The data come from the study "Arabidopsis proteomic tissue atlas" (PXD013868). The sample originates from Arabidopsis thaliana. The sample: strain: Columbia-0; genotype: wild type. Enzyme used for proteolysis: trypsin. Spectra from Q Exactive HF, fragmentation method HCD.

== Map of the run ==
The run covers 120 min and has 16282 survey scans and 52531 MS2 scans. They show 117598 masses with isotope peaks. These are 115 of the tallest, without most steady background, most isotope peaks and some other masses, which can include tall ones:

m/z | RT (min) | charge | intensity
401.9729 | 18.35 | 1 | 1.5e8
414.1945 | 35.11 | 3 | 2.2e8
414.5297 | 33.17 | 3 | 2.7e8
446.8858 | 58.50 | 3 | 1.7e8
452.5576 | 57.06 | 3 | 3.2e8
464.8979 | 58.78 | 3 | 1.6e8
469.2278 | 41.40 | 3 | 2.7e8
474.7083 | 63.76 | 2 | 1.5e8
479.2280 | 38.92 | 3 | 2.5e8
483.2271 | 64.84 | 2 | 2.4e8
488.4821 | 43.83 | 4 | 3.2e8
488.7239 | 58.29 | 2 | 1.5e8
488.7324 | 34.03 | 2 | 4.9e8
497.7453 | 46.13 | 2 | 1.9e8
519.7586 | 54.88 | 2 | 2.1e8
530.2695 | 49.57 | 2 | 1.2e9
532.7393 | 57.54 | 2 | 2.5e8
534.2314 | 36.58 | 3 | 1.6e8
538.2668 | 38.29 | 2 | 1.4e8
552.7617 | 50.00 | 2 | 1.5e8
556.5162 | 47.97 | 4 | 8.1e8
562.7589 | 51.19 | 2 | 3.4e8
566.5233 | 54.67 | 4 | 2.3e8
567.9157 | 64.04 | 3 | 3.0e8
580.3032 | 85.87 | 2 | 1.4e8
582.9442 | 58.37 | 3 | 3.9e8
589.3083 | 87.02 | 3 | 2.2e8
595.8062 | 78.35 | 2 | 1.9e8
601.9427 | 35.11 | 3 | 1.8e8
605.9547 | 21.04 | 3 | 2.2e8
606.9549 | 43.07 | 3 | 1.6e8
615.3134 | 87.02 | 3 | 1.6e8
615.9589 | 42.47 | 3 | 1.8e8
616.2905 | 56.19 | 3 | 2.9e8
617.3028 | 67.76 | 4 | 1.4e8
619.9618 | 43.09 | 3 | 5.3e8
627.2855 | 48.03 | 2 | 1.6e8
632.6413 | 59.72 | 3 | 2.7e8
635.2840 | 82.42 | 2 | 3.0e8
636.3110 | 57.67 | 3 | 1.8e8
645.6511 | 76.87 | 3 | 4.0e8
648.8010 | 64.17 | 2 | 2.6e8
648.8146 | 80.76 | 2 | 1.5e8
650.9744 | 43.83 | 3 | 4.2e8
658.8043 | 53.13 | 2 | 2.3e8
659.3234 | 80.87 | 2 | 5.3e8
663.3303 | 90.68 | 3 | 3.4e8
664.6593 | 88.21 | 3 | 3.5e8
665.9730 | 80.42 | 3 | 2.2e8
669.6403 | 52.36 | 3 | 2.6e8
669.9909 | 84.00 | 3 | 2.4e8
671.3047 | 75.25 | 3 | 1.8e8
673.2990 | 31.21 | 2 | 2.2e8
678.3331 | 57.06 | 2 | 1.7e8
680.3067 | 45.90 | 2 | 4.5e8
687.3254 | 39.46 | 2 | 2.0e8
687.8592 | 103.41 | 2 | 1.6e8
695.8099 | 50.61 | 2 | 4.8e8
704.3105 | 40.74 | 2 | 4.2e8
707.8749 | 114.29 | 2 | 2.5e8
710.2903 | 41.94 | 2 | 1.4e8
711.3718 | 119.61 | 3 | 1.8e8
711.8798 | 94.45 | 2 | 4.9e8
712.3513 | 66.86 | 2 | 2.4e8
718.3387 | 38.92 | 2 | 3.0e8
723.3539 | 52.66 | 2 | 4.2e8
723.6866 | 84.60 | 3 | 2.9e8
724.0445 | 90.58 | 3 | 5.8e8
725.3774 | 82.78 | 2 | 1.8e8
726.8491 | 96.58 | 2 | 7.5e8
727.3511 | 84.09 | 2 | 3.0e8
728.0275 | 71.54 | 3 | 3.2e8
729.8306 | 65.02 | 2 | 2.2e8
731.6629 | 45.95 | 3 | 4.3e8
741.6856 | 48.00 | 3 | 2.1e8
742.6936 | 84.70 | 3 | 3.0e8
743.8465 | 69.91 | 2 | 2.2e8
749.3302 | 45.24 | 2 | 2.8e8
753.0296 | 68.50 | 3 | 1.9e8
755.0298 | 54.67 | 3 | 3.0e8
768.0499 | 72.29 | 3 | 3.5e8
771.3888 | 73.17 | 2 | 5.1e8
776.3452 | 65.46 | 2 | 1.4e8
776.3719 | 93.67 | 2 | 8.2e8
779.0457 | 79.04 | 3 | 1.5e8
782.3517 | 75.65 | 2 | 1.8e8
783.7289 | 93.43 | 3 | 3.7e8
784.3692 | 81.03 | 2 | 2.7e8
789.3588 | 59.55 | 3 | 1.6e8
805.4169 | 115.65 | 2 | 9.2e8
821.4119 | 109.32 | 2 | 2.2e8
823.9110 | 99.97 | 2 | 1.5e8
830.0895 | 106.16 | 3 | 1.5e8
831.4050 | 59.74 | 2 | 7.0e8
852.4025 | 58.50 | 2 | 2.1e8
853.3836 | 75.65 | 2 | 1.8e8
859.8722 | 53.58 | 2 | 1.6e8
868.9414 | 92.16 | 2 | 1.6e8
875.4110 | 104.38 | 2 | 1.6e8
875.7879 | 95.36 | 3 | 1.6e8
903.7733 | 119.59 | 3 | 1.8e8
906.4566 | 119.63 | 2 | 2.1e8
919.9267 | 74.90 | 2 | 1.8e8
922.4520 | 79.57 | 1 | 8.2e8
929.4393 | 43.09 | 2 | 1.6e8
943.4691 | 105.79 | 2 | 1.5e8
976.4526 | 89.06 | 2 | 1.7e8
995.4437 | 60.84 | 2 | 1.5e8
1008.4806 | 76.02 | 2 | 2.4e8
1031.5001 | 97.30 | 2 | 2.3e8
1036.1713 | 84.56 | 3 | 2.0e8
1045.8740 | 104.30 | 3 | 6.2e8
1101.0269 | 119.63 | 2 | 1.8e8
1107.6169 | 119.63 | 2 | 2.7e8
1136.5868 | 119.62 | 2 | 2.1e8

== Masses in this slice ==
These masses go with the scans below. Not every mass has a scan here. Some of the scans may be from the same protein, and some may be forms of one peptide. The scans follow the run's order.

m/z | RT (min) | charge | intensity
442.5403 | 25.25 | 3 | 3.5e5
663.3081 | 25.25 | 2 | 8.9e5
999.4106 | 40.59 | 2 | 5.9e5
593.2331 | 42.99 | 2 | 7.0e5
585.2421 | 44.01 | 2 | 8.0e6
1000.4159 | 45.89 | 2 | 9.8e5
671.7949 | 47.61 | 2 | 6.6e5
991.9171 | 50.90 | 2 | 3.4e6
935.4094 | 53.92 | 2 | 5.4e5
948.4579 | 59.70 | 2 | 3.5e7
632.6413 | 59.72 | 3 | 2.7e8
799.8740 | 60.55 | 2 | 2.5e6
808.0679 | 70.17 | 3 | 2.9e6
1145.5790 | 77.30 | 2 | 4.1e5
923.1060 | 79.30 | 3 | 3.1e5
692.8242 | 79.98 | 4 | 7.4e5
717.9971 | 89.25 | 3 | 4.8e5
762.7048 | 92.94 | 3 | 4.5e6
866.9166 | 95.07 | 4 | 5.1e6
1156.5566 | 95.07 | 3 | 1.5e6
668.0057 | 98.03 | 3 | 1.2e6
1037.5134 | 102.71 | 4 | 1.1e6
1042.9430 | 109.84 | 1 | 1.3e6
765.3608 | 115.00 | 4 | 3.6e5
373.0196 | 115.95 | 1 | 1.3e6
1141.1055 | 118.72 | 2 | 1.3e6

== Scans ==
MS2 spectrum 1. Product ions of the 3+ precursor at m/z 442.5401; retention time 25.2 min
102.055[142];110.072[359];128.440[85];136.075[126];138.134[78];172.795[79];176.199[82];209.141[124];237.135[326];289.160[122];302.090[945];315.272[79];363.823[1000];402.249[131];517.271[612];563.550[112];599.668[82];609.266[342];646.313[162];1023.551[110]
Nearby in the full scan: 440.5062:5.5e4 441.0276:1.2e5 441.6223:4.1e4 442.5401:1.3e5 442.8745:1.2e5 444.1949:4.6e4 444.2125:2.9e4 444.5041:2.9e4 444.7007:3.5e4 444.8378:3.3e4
Possible sequences:
  HVAEGDAEDINR | 0.99
What each peak is: 289.160: y2, 402.249: y3, 517.271: y4, 646.313: y5, 237.135: b2, 609.266: b6, 209.141: a2, 102.055: immonium E, 110.072: immonium H

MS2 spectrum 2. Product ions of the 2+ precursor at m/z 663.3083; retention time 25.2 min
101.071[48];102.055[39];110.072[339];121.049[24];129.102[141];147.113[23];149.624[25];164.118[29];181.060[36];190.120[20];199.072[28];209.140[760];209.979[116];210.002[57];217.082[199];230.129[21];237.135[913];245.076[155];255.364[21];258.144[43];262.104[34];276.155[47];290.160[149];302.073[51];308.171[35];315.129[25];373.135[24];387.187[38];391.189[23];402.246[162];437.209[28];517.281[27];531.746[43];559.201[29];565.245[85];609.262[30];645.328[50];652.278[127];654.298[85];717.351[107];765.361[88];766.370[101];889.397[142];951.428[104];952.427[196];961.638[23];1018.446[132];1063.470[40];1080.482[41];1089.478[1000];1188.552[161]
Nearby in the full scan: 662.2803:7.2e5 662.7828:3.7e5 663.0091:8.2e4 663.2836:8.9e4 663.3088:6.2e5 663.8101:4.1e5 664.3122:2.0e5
Same neutral mass as scan 1, in a different charge state and at about the same time. Shared peaks include that scan's b2, b6 and y3.
Possible sequences:
  HVAEGDAEDINR | 0.99
What each peak is: 402.246: y3, 717.351: y6, 889.397: y8, 1018.446: y9, 1089.478: y10, 1188.552: y11, 237.135: b2, 308.171: b3, 437.209: b4, 609.262: b6, 290.160: b3-H2O, 209.140: a2, 654.298: prec-H2O^2+, 217.082: internal-ED-CO, 245.076: internal-ED, 373.135: internal-AEGD, 102.055: immonium E, 110.072: immonium H

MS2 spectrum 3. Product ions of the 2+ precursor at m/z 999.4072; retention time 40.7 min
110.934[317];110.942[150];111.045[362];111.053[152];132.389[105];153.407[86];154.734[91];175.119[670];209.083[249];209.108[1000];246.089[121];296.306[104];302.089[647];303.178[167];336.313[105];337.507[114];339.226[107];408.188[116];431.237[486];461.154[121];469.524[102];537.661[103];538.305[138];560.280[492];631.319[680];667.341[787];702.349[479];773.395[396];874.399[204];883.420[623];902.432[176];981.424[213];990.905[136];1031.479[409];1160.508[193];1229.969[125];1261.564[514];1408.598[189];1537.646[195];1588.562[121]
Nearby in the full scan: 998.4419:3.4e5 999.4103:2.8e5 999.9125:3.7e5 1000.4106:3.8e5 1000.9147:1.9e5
Possible sequences:
  MNSGAEM[Oxidation]TEEEAAAEQQR | 0.90
What each peak is: 175.119: y1, 303.178: y2, 431.237: y3, 560.280: y4, 631.319: y5, 702.349: y6, 773.395: y7, 902.432: y8, 1031.479: y9, 1160.508: y10, 1261.564: y11, 1408.598: y12, 1537.646: y13, 246.089: b2, 990.905: prec-NH3^2+

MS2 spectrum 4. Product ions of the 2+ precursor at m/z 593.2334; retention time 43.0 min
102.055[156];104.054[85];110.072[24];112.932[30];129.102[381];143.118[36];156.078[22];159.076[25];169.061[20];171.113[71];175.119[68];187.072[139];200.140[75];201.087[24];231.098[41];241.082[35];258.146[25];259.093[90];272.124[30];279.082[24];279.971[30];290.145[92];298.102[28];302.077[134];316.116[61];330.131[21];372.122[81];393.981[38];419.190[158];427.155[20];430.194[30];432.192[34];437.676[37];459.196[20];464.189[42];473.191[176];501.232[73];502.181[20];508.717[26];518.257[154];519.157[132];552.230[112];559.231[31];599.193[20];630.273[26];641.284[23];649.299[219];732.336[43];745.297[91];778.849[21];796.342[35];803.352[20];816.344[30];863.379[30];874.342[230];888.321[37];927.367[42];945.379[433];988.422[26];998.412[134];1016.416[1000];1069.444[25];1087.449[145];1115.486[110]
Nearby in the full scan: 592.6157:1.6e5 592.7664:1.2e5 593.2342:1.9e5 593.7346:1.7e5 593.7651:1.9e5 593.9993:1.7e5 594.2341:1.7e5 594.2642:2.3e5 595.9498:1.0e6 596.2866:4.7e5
Possible sequences:
  EEMM[Oxidation]MVEDR | 0.99
What each peak is: 175.119: y1, 290.145: y2, 419.190: y3, 518.257: y4, 649.299: y5, 796.342: y6, 927.367: y7, 464.189: y7^2+, 259.093: b2, 501.232: y4-NH3, 732.336: y6-CH4SO, 863.379: y7-CH4SO, 432.192: y7-CH4SO^2+, 241.082: b2-H2O, 372.122: b3-H2O, 519.157: b4-H2O, 102.055: a1, 231.098: a2, 104.054: immonium M

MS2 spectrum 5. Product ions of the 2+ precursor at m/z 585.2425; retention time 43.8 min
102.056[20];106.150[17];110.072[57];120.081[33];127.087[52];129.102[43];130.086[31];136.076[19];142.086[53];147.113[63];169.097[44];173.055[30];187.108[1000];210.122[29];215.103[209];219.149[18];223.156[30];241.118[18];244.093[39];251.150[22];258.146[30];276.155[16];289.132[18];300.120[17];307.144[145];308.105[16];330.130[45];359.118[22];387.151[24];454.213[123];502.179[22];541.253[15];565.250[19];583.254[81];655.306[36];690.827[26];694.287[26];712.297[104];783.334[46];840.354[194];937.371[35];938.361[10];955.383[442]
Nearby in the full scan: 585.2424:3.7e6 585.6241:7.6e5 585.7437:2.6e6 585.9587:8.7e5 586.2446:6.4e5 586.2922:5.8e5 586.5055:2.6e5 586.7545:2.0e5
Possible sequences:
  DVDGAEEFC[Carbamidomethyl]K | 0.99
What each peak is: 147.113: y1, 307.144: y2, 454.213: y3, 583.254: y4, 712.297: y5, 783.334: y6, 840.354: y7, 955.383: y8, 215.103: b2, 330.130: b3, 387.151: b4, 129.102: y1-H2O, 130.086: y1-NH3, 289.132: y2-H2O, 565.250: y4-H2O, 694.287: y5-H2O, 937.371: y8-H2O, 938.361: y8-NH3, 187.108: a2, 173.055: internal-DG, 244.093: internal-DGA, 308.105: internal-FC[Carbamidomethyl], 102.056: immonium E, 120.081: immonium F

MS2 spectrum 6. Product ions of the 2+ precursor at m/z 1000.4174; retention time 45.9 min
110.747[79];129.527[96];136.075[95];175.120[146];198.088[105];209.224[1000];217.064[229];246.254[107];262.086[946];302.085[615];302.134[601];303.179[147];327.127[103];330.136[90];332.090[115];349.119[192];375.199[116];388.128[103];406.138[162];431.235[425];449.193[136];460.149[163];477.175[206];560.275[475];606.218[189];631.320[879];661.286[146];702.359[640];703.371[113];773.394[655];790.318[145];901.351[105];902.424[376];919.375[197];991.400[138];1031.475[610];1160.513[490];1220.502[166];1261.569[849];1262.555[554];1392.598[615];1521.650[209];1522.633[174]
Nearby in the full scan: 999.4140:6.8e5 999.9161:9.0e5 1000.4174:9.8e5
Possible sequences:
  M[Oxidation]NSGAEMTEEEAAAEQQR via the M+2 peak | 0.99
What each peak is: 175.120: y1, 303.179: y2, 431.235: y3, 560.275: y4, 631.320: y5, 702.359: y6, 773.394: y7, 902.424: y8, 1031.475: y9, 1160.513: y10, 1261.569: y11, 1392.598: y12, 1521.650: y13, 262.086: b2, 349.119: b3, 406.138: b4, 477.175: b5, 606.218: b6, 198.088: b2-CH4SO, 332.090: b3-NH3, 388.128: b4-H2O, 460.149: b5-NH3

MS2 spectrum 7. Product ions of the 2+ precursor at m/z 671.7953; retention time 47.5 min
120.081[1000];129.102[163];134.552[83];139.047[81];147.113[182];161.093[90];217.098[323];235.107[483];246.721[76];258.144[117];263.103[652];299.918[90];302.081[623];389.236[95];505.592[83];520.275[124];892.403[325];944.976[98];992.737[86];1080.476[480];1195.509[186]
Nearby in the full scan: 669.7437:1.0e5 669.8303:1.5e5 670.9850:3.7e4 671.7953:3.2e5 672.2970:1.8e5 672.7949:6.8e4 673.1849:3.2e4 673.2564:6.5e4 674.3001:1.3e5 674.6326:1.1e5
Possible sequences:
  FDSTNEEMIEK | 0.99
What each peak is: 147.113: y1, 389.236: y3, 520.275: y4, 892.403: y7, 1080.476: y9, 1195.509: y10, 263.103: b2, 129.102: y1-H2O, 258.144: y2-H2O, 235.107: a2, 120.081: immonium F

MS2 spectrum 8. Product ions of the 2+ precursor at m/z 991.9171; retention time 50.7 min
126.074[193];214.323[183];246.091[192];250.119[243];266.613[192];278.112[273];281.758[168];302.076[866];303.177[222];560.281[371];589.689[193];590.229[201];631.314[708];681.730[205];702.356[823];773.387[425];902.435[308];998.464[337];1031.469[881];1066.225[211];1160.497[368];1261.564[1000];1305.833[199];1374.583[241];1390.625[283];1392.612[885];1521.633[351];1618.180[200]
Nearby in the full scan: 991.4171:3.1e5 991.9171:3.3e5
Possible sequences:
  MNSGAEMTEEEAAAEQQR via the M+1 peak | 0.99
What each peak is: 303.177: y2, 560.281: y4, 631.314: y5, 702.356: y6, 773.387: y7, 902.435: y8, 1031.469: y9, 1160.497: y10, 1261.564: y11, 1392.612: y12, 1521.633: y13, 246.091: b2, 590.229: b6, 1374.583: y12-H2O

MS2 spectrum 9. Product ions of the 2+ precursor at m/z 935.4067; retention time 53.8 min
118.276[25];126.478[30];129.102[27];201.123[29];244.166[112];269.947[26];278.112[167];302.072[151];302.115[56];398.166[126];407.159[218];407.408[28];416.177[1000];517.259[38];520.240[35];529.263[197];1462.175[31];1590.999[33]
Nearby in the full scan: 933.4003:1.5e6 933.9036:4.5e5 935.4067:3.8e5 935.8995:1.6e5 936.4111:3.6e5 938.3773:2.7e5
Possible sequences: unidentified

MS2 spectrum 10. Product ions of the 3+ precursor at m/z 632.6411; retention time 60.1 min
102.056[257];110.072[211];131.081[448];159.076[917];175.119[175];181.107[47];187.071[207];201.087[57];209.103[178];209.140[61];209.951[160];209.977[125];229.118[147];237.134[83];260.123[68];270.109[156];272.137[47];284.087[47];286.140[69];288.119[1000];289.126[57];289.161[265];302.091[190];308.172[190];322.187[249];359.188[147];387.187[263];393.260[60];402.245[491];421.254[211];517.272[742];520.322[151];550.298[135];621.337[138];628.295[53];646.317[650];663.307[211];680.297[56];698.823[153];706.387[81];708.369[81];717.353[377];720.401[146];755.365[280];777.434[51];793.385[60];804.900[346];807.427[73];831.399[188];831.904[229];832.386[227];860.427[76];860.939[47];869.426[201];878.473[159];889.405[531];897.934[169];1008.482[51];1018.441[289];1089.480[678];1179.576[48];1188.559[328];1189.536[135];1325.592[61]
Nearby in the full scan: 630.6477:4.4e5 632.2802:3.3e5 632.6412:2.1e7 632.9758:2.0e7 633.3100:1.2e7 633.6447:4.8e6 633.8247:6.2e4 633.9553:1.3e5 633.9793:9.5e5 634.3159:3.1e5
Relative to scan 2, this peptide measures about 570.30 Da heavier. Recurring here: scan 2's y3, y6, y8, y9, y10 and y11. Moved by the same mass: scan 2's b2 to 807.427 (b8 here), b3 to 878.473 (b9 here), b6 to 1179.576 (b12 here).
Possible sequences:
  TGEVIAHVAEGDAEDINR | 0.99
What each peak is: 175.119: y1, 289.161: y2, 402.245: y3, 517.272: y4, 646.317: y5, 717.353: y6, 832.386: y7, 889.405: y8, 1018.441: y9, 1089.480: y10, 1188.559: y11, 1325.592: y12, 663.307: y12^2+, 698.823: y13^2+, 755.365: y14^2+, 804.900: y15^2+, 869.426: y16^2+, 897.934: y17^2+, 159.076: b2, 288.119: b3, 387.187: b4, 708.369: b7, 807.427: b8, 878.473: b9, 1179.576: b12, 272.137: y2-NH3, 628.295: y5-H2O, 860.427: y16-H2O^2+, 270.109: b3-H2O, 131.081: a2, 260.123: a3, 181.107: internal-AH-CO, 187.071: internal-GE, 201.087: internal-AE, 209.103: internal-AH, 209.140: internal-HV-CO, 229.118: internal-EV, 237.134: internal-HV, 286.140: internal-GEV, 308.172: internal-AHV, 322.187: internal-IAH, 421.254: internal-VIAH, 102.056: immonium E, 110.072: immonium H

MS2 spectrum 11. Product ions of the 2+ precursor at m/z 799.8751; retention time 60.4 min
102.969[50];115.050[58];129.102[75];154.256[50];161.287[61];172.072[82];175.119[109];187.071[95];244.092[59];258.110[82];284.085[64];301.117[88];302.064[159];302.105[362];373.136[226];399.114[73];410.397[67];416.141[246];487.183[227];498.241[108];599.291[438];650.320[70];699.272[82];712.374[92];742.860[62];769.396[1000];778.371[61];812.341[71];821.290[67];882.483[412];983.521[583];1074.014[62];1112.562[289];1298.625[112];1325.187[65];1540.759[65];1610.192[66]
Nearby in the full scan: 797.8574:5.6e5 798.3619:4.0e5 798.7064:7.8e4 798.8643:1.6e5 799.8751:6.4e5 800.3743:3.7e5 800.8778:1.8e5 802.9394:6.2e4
Possible sequences:
  [Carbamyl]-AGEDAETLGLTGHER | 0.85
What each peak is: 175.119: y1, 498.241: y4, 599.291: y5, 712.374: y6, 769.396: y7, 882.483: y8, 983.521: y9, 1112.562: y10, 1298.625: y12, 742.860: y14^2+, 115.050: b1, 172.072: b2, 301.117: b3, 416.141: b4, 487.183: b5, 812.341: b8-H2O, 187.071: internal-GE, 373.136: internal-GEDA

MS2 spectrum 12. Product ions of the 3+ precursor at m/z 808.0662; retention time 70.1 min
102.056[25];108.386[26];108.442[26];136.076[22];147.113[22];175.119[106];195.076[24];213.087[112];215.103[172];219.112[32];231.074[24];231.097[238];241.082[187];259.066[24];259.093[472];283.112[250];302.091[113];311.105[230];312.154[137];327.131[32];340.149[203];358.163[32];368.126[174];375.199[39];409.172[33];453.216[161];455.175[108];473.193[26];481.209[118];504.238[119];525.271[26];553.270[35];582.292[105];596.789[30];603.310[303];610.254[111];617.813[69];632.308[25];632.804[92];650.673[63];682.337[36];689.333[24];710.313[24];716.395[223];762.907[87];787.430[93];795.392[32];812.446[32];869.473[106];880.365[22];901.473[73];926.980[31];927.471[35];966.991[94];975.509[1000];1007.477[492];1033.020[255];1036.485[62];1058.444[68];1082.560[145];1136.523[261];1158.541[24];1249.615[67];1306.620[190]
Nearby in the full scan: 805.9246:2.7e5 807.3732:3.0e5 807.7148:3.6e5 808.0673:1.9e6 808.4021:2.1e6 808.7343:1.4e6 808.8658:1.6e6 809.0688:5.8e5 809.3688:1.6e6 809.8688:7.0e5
Possible sequences:
  EEVDPDNVRPIEQNAIVEAER | 0.99
What each peak is: 175.119: y1, 375.199: y3, 504.238: y4, 603.310: y5, 716.395: y6, 787.430: y7, 901.473: y8, 762.907: y13^2+, 812.446: y14^2+, 869.473: y15^2+, 926.980: y16^2+, 975.509: y17^2+, 1033.020: y18^2+, 1082.560: y19^2+, 259.093: b2, 358.163: b3, 473.193: b4, 632.804: b11^2+, 966.991: y17-NH3^2+, 241.082: b2-H2O, 340.149: b3-H2O, 455.175: b4-H2O, 880.365: b8-H2O, 102.056: a1, 231.097: a2, 213.087: internal-DP, 215.103: internal-VD, 312.154: internal-VDP, 327.131: internal-PDN, 582.292: internal-PIEQN
Probably co-isolated: M[Oxidation]YGIEPDLETYNR/2 at m/z 808.87, with 311.105: b2, 368.126: b3, 481.209: b4, 553.270: y4, 610.254: b5, 1007.477: y8, 1136.523: y9, 1249.615: y10, 1306.620: y11

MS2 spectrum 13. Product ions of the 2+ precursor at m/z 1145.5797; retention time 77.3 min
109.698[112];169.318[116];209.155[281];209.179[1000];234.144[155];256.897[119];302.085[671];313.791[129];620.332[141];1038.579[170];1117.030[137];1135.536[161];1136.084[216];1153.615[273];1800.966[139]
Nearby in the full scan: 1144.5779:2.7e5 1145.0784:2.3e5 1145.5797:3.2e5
Possible sequences:
  RLEEQGILVDEEQEC[Carbamidomethyl]LLSK via the M+2 peak | 0.60
What each peak is: 234.144: y2, 620.332: y5, 1135.536: y9, 1038.579: b9, 1153.615: b10, 1136.084: prec-NH3^2+

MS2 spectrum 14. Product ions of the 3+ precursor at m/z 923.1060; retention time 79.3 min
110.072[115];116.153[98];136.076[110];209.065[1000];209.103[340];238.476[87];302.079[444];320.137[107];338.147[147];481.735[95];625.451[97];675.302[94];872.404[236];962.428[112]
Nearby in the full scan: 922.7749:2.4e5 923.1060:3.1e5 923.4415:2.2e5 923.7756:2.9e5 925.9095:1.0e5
Possible sequences:
  HAEPDVDVVAANTFNWKPEDTDAPK via the M+1 peak | 0.55
What each peak is: 872.404: y8, 209.103: b2, 338.147: b3, 481.735: b9^2+, 320.137: b3-H2O, 110.072: immonium H

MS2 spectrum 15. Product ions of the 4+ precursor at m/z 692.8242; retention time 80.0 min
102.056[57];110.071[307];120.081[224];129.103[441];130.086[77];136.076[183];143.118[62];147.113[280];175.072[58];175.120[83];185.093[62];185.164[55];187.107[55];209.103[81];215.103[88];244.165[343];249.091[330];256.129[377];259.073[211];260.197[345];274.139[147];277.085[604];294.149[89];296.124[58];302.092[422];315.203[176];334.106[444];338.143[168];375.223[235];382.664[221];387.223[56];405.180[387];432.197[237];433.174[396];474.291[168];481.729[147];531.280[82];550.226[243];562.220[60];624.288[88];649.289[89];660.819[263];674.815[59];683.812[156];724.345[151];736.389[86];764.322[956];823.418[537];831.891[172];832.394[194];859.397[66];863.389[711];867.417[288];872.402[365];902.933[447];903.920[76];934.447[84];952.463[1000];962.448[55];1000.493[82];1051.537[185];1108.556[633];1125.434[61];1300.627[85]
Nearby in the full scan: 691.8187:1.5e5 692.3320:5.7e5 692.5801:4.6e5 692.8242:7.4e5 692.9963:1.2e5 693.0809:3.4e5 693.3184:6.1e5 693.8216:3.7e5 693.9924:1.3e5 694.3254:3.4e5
Possible sequences:
  HAEPDVDVVAANTFNWKPEDTDAPK via the M+2 peak | 0.90
What each peak is: 147.113: y1, 244.165: y2, 315.203: y3, 531.280: y5, 872.402: y8, 1000.493: y9, 1300.627: y11, 724.345: y12^2+, 831.891: y14^2+, 867.417: y15^2+, 902.933: y16^2+, 952.463: y17^2+, 209.103: b2, 338.143: b3, 550.226: b5, 649.289: b6, 764.322: b7, 382.664: b7^2+, 863.389: b8, 432.197: b8^2+, 962.448: b9, 481.729: b9^2+, 129.103: y1-H2O, 130.086: y1-NH3, 187.107: internal-DV-CO, 215.103: internal-DV, 102.056: immonium E, 110.071: immonium H, 120.081: immonium F, 832.394: y14^2+ 13C

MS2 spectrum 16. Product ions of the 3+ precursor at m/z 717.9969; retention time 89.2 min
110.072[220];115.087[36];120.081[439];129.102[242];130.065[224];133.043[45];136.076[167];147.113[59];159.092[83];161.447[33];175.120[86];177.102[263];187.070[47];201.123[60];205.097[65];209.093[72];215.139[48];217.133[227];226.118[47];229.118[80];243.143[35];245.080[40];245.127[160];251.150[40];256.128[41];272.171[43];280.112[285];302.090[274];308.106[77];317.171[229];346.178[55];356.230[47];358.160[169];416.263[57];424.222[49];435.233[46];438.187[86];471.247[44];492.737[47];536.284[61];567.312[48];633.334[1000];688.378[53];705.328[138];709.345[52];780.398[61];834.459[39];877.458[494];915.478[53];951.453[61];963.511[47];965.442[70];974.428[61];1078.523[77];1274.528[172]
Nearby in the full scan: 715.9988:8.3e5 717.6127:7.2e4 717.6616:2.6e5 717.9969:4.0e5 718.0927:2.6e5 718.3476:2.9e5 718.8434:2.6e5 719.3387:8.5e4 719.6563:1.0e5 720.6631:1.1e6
Possible sequences:
  GFTGALHDWC[Carbamidomethyl]EPFPTYPR via the M+1 peak | 0.90
What each peak is: 175.120: y1, 272.171: y2, 435.233: y3, 536.284: y4, 633.334: y5, 317.171: y5^2+, 780.398: y6, 877.458: y7, 205.097: b2, 1274.528: b11, 965.442: y16-NH3^2+, 177.102: a2, 217.133: internal-PF-CO, 245.127: internal-PF, 251.150: internal-LH, 346.178: internal-FPT, 110.072: immonium H, 120.081: immonium F, 133.043: immonium C(cam), 136.076: immonium Y, 159.092: immonium W

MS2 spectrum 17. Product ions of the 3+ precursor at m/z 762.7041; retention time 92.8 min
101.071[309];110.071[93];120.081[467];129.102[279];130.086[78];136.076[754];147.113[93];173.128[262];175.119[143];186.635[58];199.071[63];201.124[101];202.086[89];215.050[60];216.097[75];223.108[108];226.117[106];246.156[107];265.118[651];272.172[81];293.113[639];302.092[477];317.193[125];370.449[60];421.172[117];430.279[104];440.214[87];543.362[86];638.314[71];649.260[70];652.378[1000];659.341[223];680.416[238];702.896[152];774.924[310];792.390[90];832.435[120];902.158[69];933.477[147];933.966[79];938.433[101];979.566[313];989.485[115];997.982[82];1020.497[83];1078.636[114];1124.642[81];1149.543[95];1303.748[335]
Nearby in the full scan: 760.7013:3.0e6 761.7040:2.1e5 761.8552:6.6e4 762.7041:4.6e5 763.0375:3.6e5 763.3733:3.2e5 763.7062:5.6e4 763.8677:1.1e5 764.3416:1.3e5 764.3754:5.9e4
Possible sequences:
  YEQSDDGSTPQVDLAHLLAAR | 0.99
What each peak is: 175.119: y1, 246.156: y2, 317.193: y3, 430.279: y4, 543.362: y5, 680.416: y6, 979.566: y9, 1078.636: y10, 1303.748: y12, 652.378: y12^2+, 702.896: y13^2+, 774.924: y15^2+, 832.435: y16^2+, 933.477: y18^2+, 293.113: b2, 421.172: b3, 265.118: a2, 216.097: internal-QS, 226.117: internal-PQ, 440.214: internal-PQVD, 101.071: immonium Q, 110.071: immonium H, 136.076: immonium Y

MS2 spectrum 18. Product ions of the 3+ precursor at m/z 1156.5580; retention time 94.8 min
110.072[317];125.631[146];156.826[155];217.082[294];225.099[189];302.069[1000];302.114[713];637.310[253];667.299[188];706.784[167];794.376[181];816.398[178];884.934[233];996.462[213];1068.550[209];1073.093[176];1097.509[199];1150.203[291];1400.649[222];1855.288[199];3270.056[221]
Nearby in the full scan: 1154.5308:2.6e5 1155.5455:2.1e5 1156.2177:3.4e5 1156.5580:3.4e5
Possible sequences:
  HSEELASLETWDNGKPYQQSLTAEIPM[Oxidation]FAR via the M+3 peak | 0.50
  HSEELASLETWDN[Deamidated]GKPYQQSLTAEIPM[Oxidation]FAR via the M+2 peak | 0.05
Either deamidation, or the instrument picked a heavier isotope.
What each peak is for the first candidate: 637.310: y5, 225.099: b2, 667.299: b6, 996.462: b9, 1097.509: b10, 110.072: immonium H

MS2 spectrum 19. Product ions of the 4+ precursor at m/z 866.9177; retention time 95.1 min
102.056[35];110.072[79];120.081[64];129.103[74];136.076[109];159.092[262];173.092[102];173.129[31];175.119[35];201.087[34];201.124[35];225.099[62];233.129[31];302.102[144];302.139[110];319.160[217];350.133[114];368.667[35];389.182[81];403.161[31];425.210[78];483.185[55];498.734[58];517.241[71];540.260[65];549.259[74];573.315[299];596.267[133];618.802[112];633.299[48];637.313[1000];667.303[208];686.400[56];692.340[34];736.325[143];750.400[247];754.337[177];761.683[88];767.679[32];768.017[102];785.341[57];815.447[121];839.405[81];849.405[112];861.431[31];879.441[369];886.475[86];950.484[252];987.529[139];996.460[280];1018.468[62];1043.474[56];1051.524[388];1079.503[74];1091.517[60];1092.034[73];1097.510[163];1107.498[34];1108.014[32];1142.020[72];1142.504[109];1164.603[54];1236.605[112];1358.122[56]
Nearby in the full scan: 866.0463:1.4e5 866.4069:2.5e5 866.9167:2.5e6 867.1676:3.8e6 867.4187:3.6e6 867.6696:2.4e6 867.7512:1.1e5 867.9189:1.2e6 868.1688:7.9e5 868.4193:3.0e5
Possible sequences:
  HSEELASLETWDNGKPYQQSLTAEIPM[Oxidation]FAR | 0.99
What each peak is: 175.119: y1, 540.260: y4, 637.313: y5, 319.160: y5^2+, 750.400: y6, 879.441: y7, 950.484: y8, 1051.524: y9, 1164.603: y10, 225.099: b2, 483.185: b4, 596.267: b5, 667.303: b6, 754.337: b7, 996.460: b9, 498.734: b9^2+, 1097.510: b10, 549.259: b10^2+, 785.341: b14^2+, 1043.474: b18^2+, 1107.498: b19^2+, 767.679: b20^3+, 1358.122: b24^2+, 573.315: y5-CH4SO, 686.400: y6-CH4SO, 815.447: y7-CH4SO, 861.431: y7-H2O, 886.475: y8-CH4SO, 987.529: y9-CH4SO, 736.325: b7-H2O, 368.667: b7-H2O^2+, 425.210: b8-H2O^2+, 1079.503: b10-H2O, 633.299: b11-H2O^2+, 1142.020: b20-H2O^2+, 1142.504: b20-NH3^2+, 173.092: internal-TA, 173.129: internal-SL-CO, 201.087: internal-AE, 201.124: internal-SL, 389.182: internal-PYQ, 403.161: internal-TWD, 517.241: internal-PYQQ, 102.056: immonium E, 110.072: immonium H, 120.081: immonium F, 136.076: immonium Y, 159.092: immonium W

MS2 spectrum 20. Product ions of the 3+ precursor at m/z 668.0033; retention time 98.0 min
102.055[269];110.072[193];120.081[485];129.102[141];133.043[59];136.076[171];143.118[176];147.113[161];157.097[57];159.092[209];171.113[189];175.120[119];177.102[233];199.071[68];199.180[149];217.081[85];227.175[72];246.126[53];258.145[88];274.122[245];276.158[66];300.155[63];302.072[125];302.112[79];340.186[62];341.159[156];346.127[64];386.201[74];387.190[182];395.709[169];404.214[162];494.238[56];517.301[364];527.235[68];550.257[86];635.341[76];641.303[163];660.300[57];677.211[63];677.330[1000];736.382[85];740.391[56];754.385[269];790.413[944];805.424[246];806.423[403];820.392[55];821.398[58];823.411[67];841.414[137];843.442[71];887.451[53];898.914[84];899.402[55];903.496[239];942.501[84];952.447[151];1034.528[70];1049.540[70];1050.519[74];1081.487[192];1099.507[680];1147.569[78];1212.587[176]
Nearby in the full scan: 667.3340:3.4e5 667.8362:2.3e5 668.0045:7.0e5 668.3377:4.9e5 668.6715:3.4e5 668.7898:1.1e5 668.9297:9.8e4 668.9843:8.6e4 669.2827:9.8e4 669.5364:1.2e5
Possible sequences:
  ENLHFLSEEILC[Carbamidomethyl]LQEK | 0.99
What each peak is: 147.113: y1, 276.158: y2, 404.214: y3, 517.301: y4, 677.330: y5, 790.413: y6, 395.709: y6^2+, 903.496: y7, 823.411: y13^2+, 494.238: b4, 641.303: b5, 754.385: b6, 841.414: b7, 1099.507: b9, 550.257: b9^2+, 1212.587: b10, 129.102: y1-H2O, 258.145: y2-H2O, 386.201: y3-H2O, 387.190: y3-NH3, 660.300: y5-NH3, 736.382: b6-H2O, 952.447: b8-H2O, 1081.487: b9-H2O, 102.055: a1, 199.071: internal-SE-H2O, 199.180: internal-IL-CO, 217.081: internal-SE, 227.175: internal-IL, 246.126: internal-LC[Carbamidomethyl]-CO, 274.122: internal-LC[Carbamidomethyl], 346.127: internal-SEE, 110.072: immonium H, 120.081: immonium F, 133.043: immonium C(cam)

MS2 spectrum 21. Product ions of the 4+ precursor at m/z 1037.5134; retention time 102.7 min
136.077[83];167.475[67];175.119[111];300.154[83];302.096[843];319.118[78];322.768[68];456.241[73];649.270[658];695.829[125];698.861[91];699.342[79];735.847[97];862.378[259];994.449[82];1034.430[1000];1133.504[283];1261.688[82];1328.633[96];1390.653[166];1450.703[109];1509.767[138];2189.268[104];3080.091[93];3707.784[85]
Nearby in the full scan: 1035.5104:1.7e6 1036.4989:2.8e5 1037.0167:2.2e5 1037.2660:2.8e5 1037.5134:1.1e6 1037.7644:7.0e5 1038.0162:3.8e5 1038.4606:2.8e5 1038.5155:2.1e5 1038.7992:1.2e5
Possible sequences: unidentified

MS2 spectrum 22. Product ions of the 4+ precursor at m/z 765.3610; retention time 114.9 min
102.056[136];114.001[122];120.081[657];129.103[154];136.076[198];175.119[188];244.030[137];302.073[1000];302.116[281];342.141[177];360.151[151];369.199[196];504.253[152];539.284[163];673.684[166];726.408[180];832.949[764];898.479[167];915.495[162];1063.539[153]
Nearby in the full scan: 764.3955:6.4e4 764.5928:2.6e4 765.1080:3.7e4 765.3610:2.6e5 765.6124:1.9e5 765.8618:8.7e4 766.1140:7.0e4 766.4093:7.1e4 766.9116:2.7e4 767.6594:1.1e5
Possible sequences:
  ASSNPM[Oxidation]TNEENAMFLDILHEAPLFGHR via the M+1 peak | 0.70
  ASSNPMTNEENAM[Oxidation]FLDILHEAPLFGHR via the M+1 peak | 0.15
Same sequence; the site is what is uncertain.
What each peak is for the first candidate: 175.119: y1, 369.199: y3, 726.408: y6, 1063.539: y9, 832.949: y14^2+, 360.151: b4, 342.141: b4-H2O, 102.056: immonium E, 120.081: immonium F

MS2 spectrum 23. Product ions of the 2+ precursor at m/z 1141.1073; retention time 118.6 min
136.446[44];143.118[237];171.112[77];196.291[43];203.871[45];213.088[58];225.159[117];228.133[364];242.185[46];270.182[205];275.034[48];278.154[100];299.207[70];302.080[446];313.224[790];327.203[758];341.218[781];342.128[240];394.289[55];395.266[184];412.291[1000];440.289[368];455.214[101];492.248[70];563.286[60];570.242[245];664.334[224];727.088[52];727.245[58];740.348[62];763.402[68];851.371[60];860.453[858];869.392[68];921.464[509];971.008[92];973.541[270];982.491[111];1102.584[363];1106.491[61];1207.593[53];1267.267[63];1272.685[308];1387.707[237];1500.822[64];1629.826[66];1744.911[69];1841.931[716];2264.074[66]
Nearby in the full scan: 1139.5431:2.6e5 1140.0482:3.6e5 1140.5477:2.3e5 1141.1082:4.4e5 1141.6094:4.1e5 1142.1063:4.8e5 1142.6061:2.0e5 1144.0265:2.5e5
Possible sequences:
  GIGIVPDELDGLELPVTADVMK | 0.99
What each peak is: 278.154: y2, 492.248: y4, 563.286: y5, 664.334: y6, 763.402: y7, 860.453: y8, 973.541: y9, 1102.584: y10, 1272.685: y12, 1387.707: y13, 1629.826: y15, 1841.931: y17, 921.464: y17^2+, 971.008: y18^2+, 171.112: b2, 228.133: b3, 341.218: b4, 440.289: b5, 143.118: a2, 313.224: a4, 412.291: a5, 213.088: internal-PD, 270.182: internal-GIV, 342.128: internal-PDE, 455.214: internal-PDEL, 570.242: internal-PDELD

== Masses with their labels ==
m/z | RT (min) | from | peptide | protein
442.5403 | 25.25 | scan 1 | HVAEGDAEDINR | ALDH2B4
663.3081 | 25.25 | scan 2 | HVAEGDAEDINR | ALDH2B4
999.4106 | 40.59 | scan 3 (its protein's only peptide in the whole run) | MNSGAEM[Oxidation]TEEEAAAEQQR | NF-YB12 (rests on one peptide)
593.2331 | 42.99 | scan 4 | EEMM[Oxidation]MVEDR | VAD1
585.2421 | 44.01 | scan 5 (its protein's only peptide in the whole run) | DVDGAEEFC[Carbamidomethyl]K | At4g01990 (rests on one peptide)
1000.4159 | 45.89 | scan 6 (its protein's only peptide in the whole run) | M[Oxidation]NSGAEMTEEEAAAEQQR via the M+2 peak | NF-YB12 (rests on one peptide)
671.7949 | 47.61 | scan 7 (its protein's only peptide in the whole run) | FDSTNEEMIEK | hypothetical protein (A0A7G2F0V1) (rests on one peptide)
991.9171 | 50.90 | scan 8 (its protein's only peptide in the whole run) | MNSGAEMTEEEAAAEQQR via the M+1 peak | NF-YB12 (rests on one peptide)
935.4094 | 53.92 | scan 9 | not assigned | -
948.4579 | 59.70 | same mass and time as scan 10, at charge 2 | TGEVIAHVAEGDAEDINR | ALDH2B4
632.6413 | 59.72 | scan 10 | TGEVIAHVAEGDAEDINR | ALDH2B4
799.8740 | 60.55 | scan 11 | [Carbamyl]-AGEDAETLGLTGHER | ACO2
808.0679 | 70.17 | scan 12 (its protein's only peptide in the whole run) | EEVDPDNVRPIEQNAIVEAER | Uncharacterized protein At2g02570 (O64719) (rests on one peptide)
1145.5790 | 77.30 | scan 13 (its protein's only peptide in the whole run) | RLEEQGILVDEEQEC[Carbamidomethyl]LLSK via the M+2 peak (uncertain) | At4g01990, if the peptide is right (rests on one peptide)
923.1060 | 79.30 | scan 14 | HAEPDVDVVAANTFNWKPEDTDAPK via the M+1 peak (uncertain) | VAD1, if the peptide is right
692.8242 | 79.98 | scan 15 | HAEPDVDVVAANTFNWKPEDTDAPK via the M+2 peak | VAD1
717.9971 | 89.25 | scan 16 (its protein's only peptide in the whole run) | GFTGALHDWC[Carbamidomethyl]EPFPTYPR via the M+1 peak | At1g13860 (rests on one peptide)
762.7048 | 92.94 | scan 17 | YEQSDDGSTPQVDLAHLLAAR | FIP1
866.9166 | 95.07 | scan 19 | HSEELASLETWDNGKPYQQSLTAEIPM[Oxidation]FAR | ALDH2B4
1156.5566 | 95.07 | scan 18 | HSEELASLETWDNGKPYQQSLTAEIPM[Oxidation]FAR via the M+3 peak (only a guess) | ALDH2B4, if the peptide is right
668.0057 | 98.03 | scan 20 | ENLHFLSEEILC[Carbamidomethyl]LQEK | FIP1
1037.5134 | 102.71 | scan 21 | not assigned | -
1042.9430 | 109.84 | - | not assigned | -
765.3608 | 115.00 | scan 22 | ASSNPM[Oxidation]TNEENAMFLDILHEAPLFGHR via the M+1 peak (site uncertain) | FIP1
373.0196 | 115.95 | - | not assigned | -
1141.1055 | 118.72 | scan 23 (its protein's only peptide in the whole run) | GIGIVPDELDGLELPVTADVMK | MTERF4 (rests on one peptide)

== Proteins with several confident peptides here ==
- Scans 1, 2, 10 and 19: 3 peptides of Aldehyde dehydrogenase family 2 member B4, mitochondrial (ALDH2B4, Q9SU63). These scans cover residues 82-99 and 135-164 of its 538 residues. Scan 18 may belong here too.
- Scans 4 and 15: 2 peptides of Protein VASCULAR ASSOCIATED DEATH 1, chloroplastic (VAD1, F4HVW5). These scans cover residues 244-268 and 563-571 of its 598 residues. Scan 14 may belong here too.
- Scans 17, 20 and 22: 3 peptides of Protein FIP1 (FIP1, Q8S8K9). These scans cover residues 7-33, 218-233 and 237-257 of its 355 residues.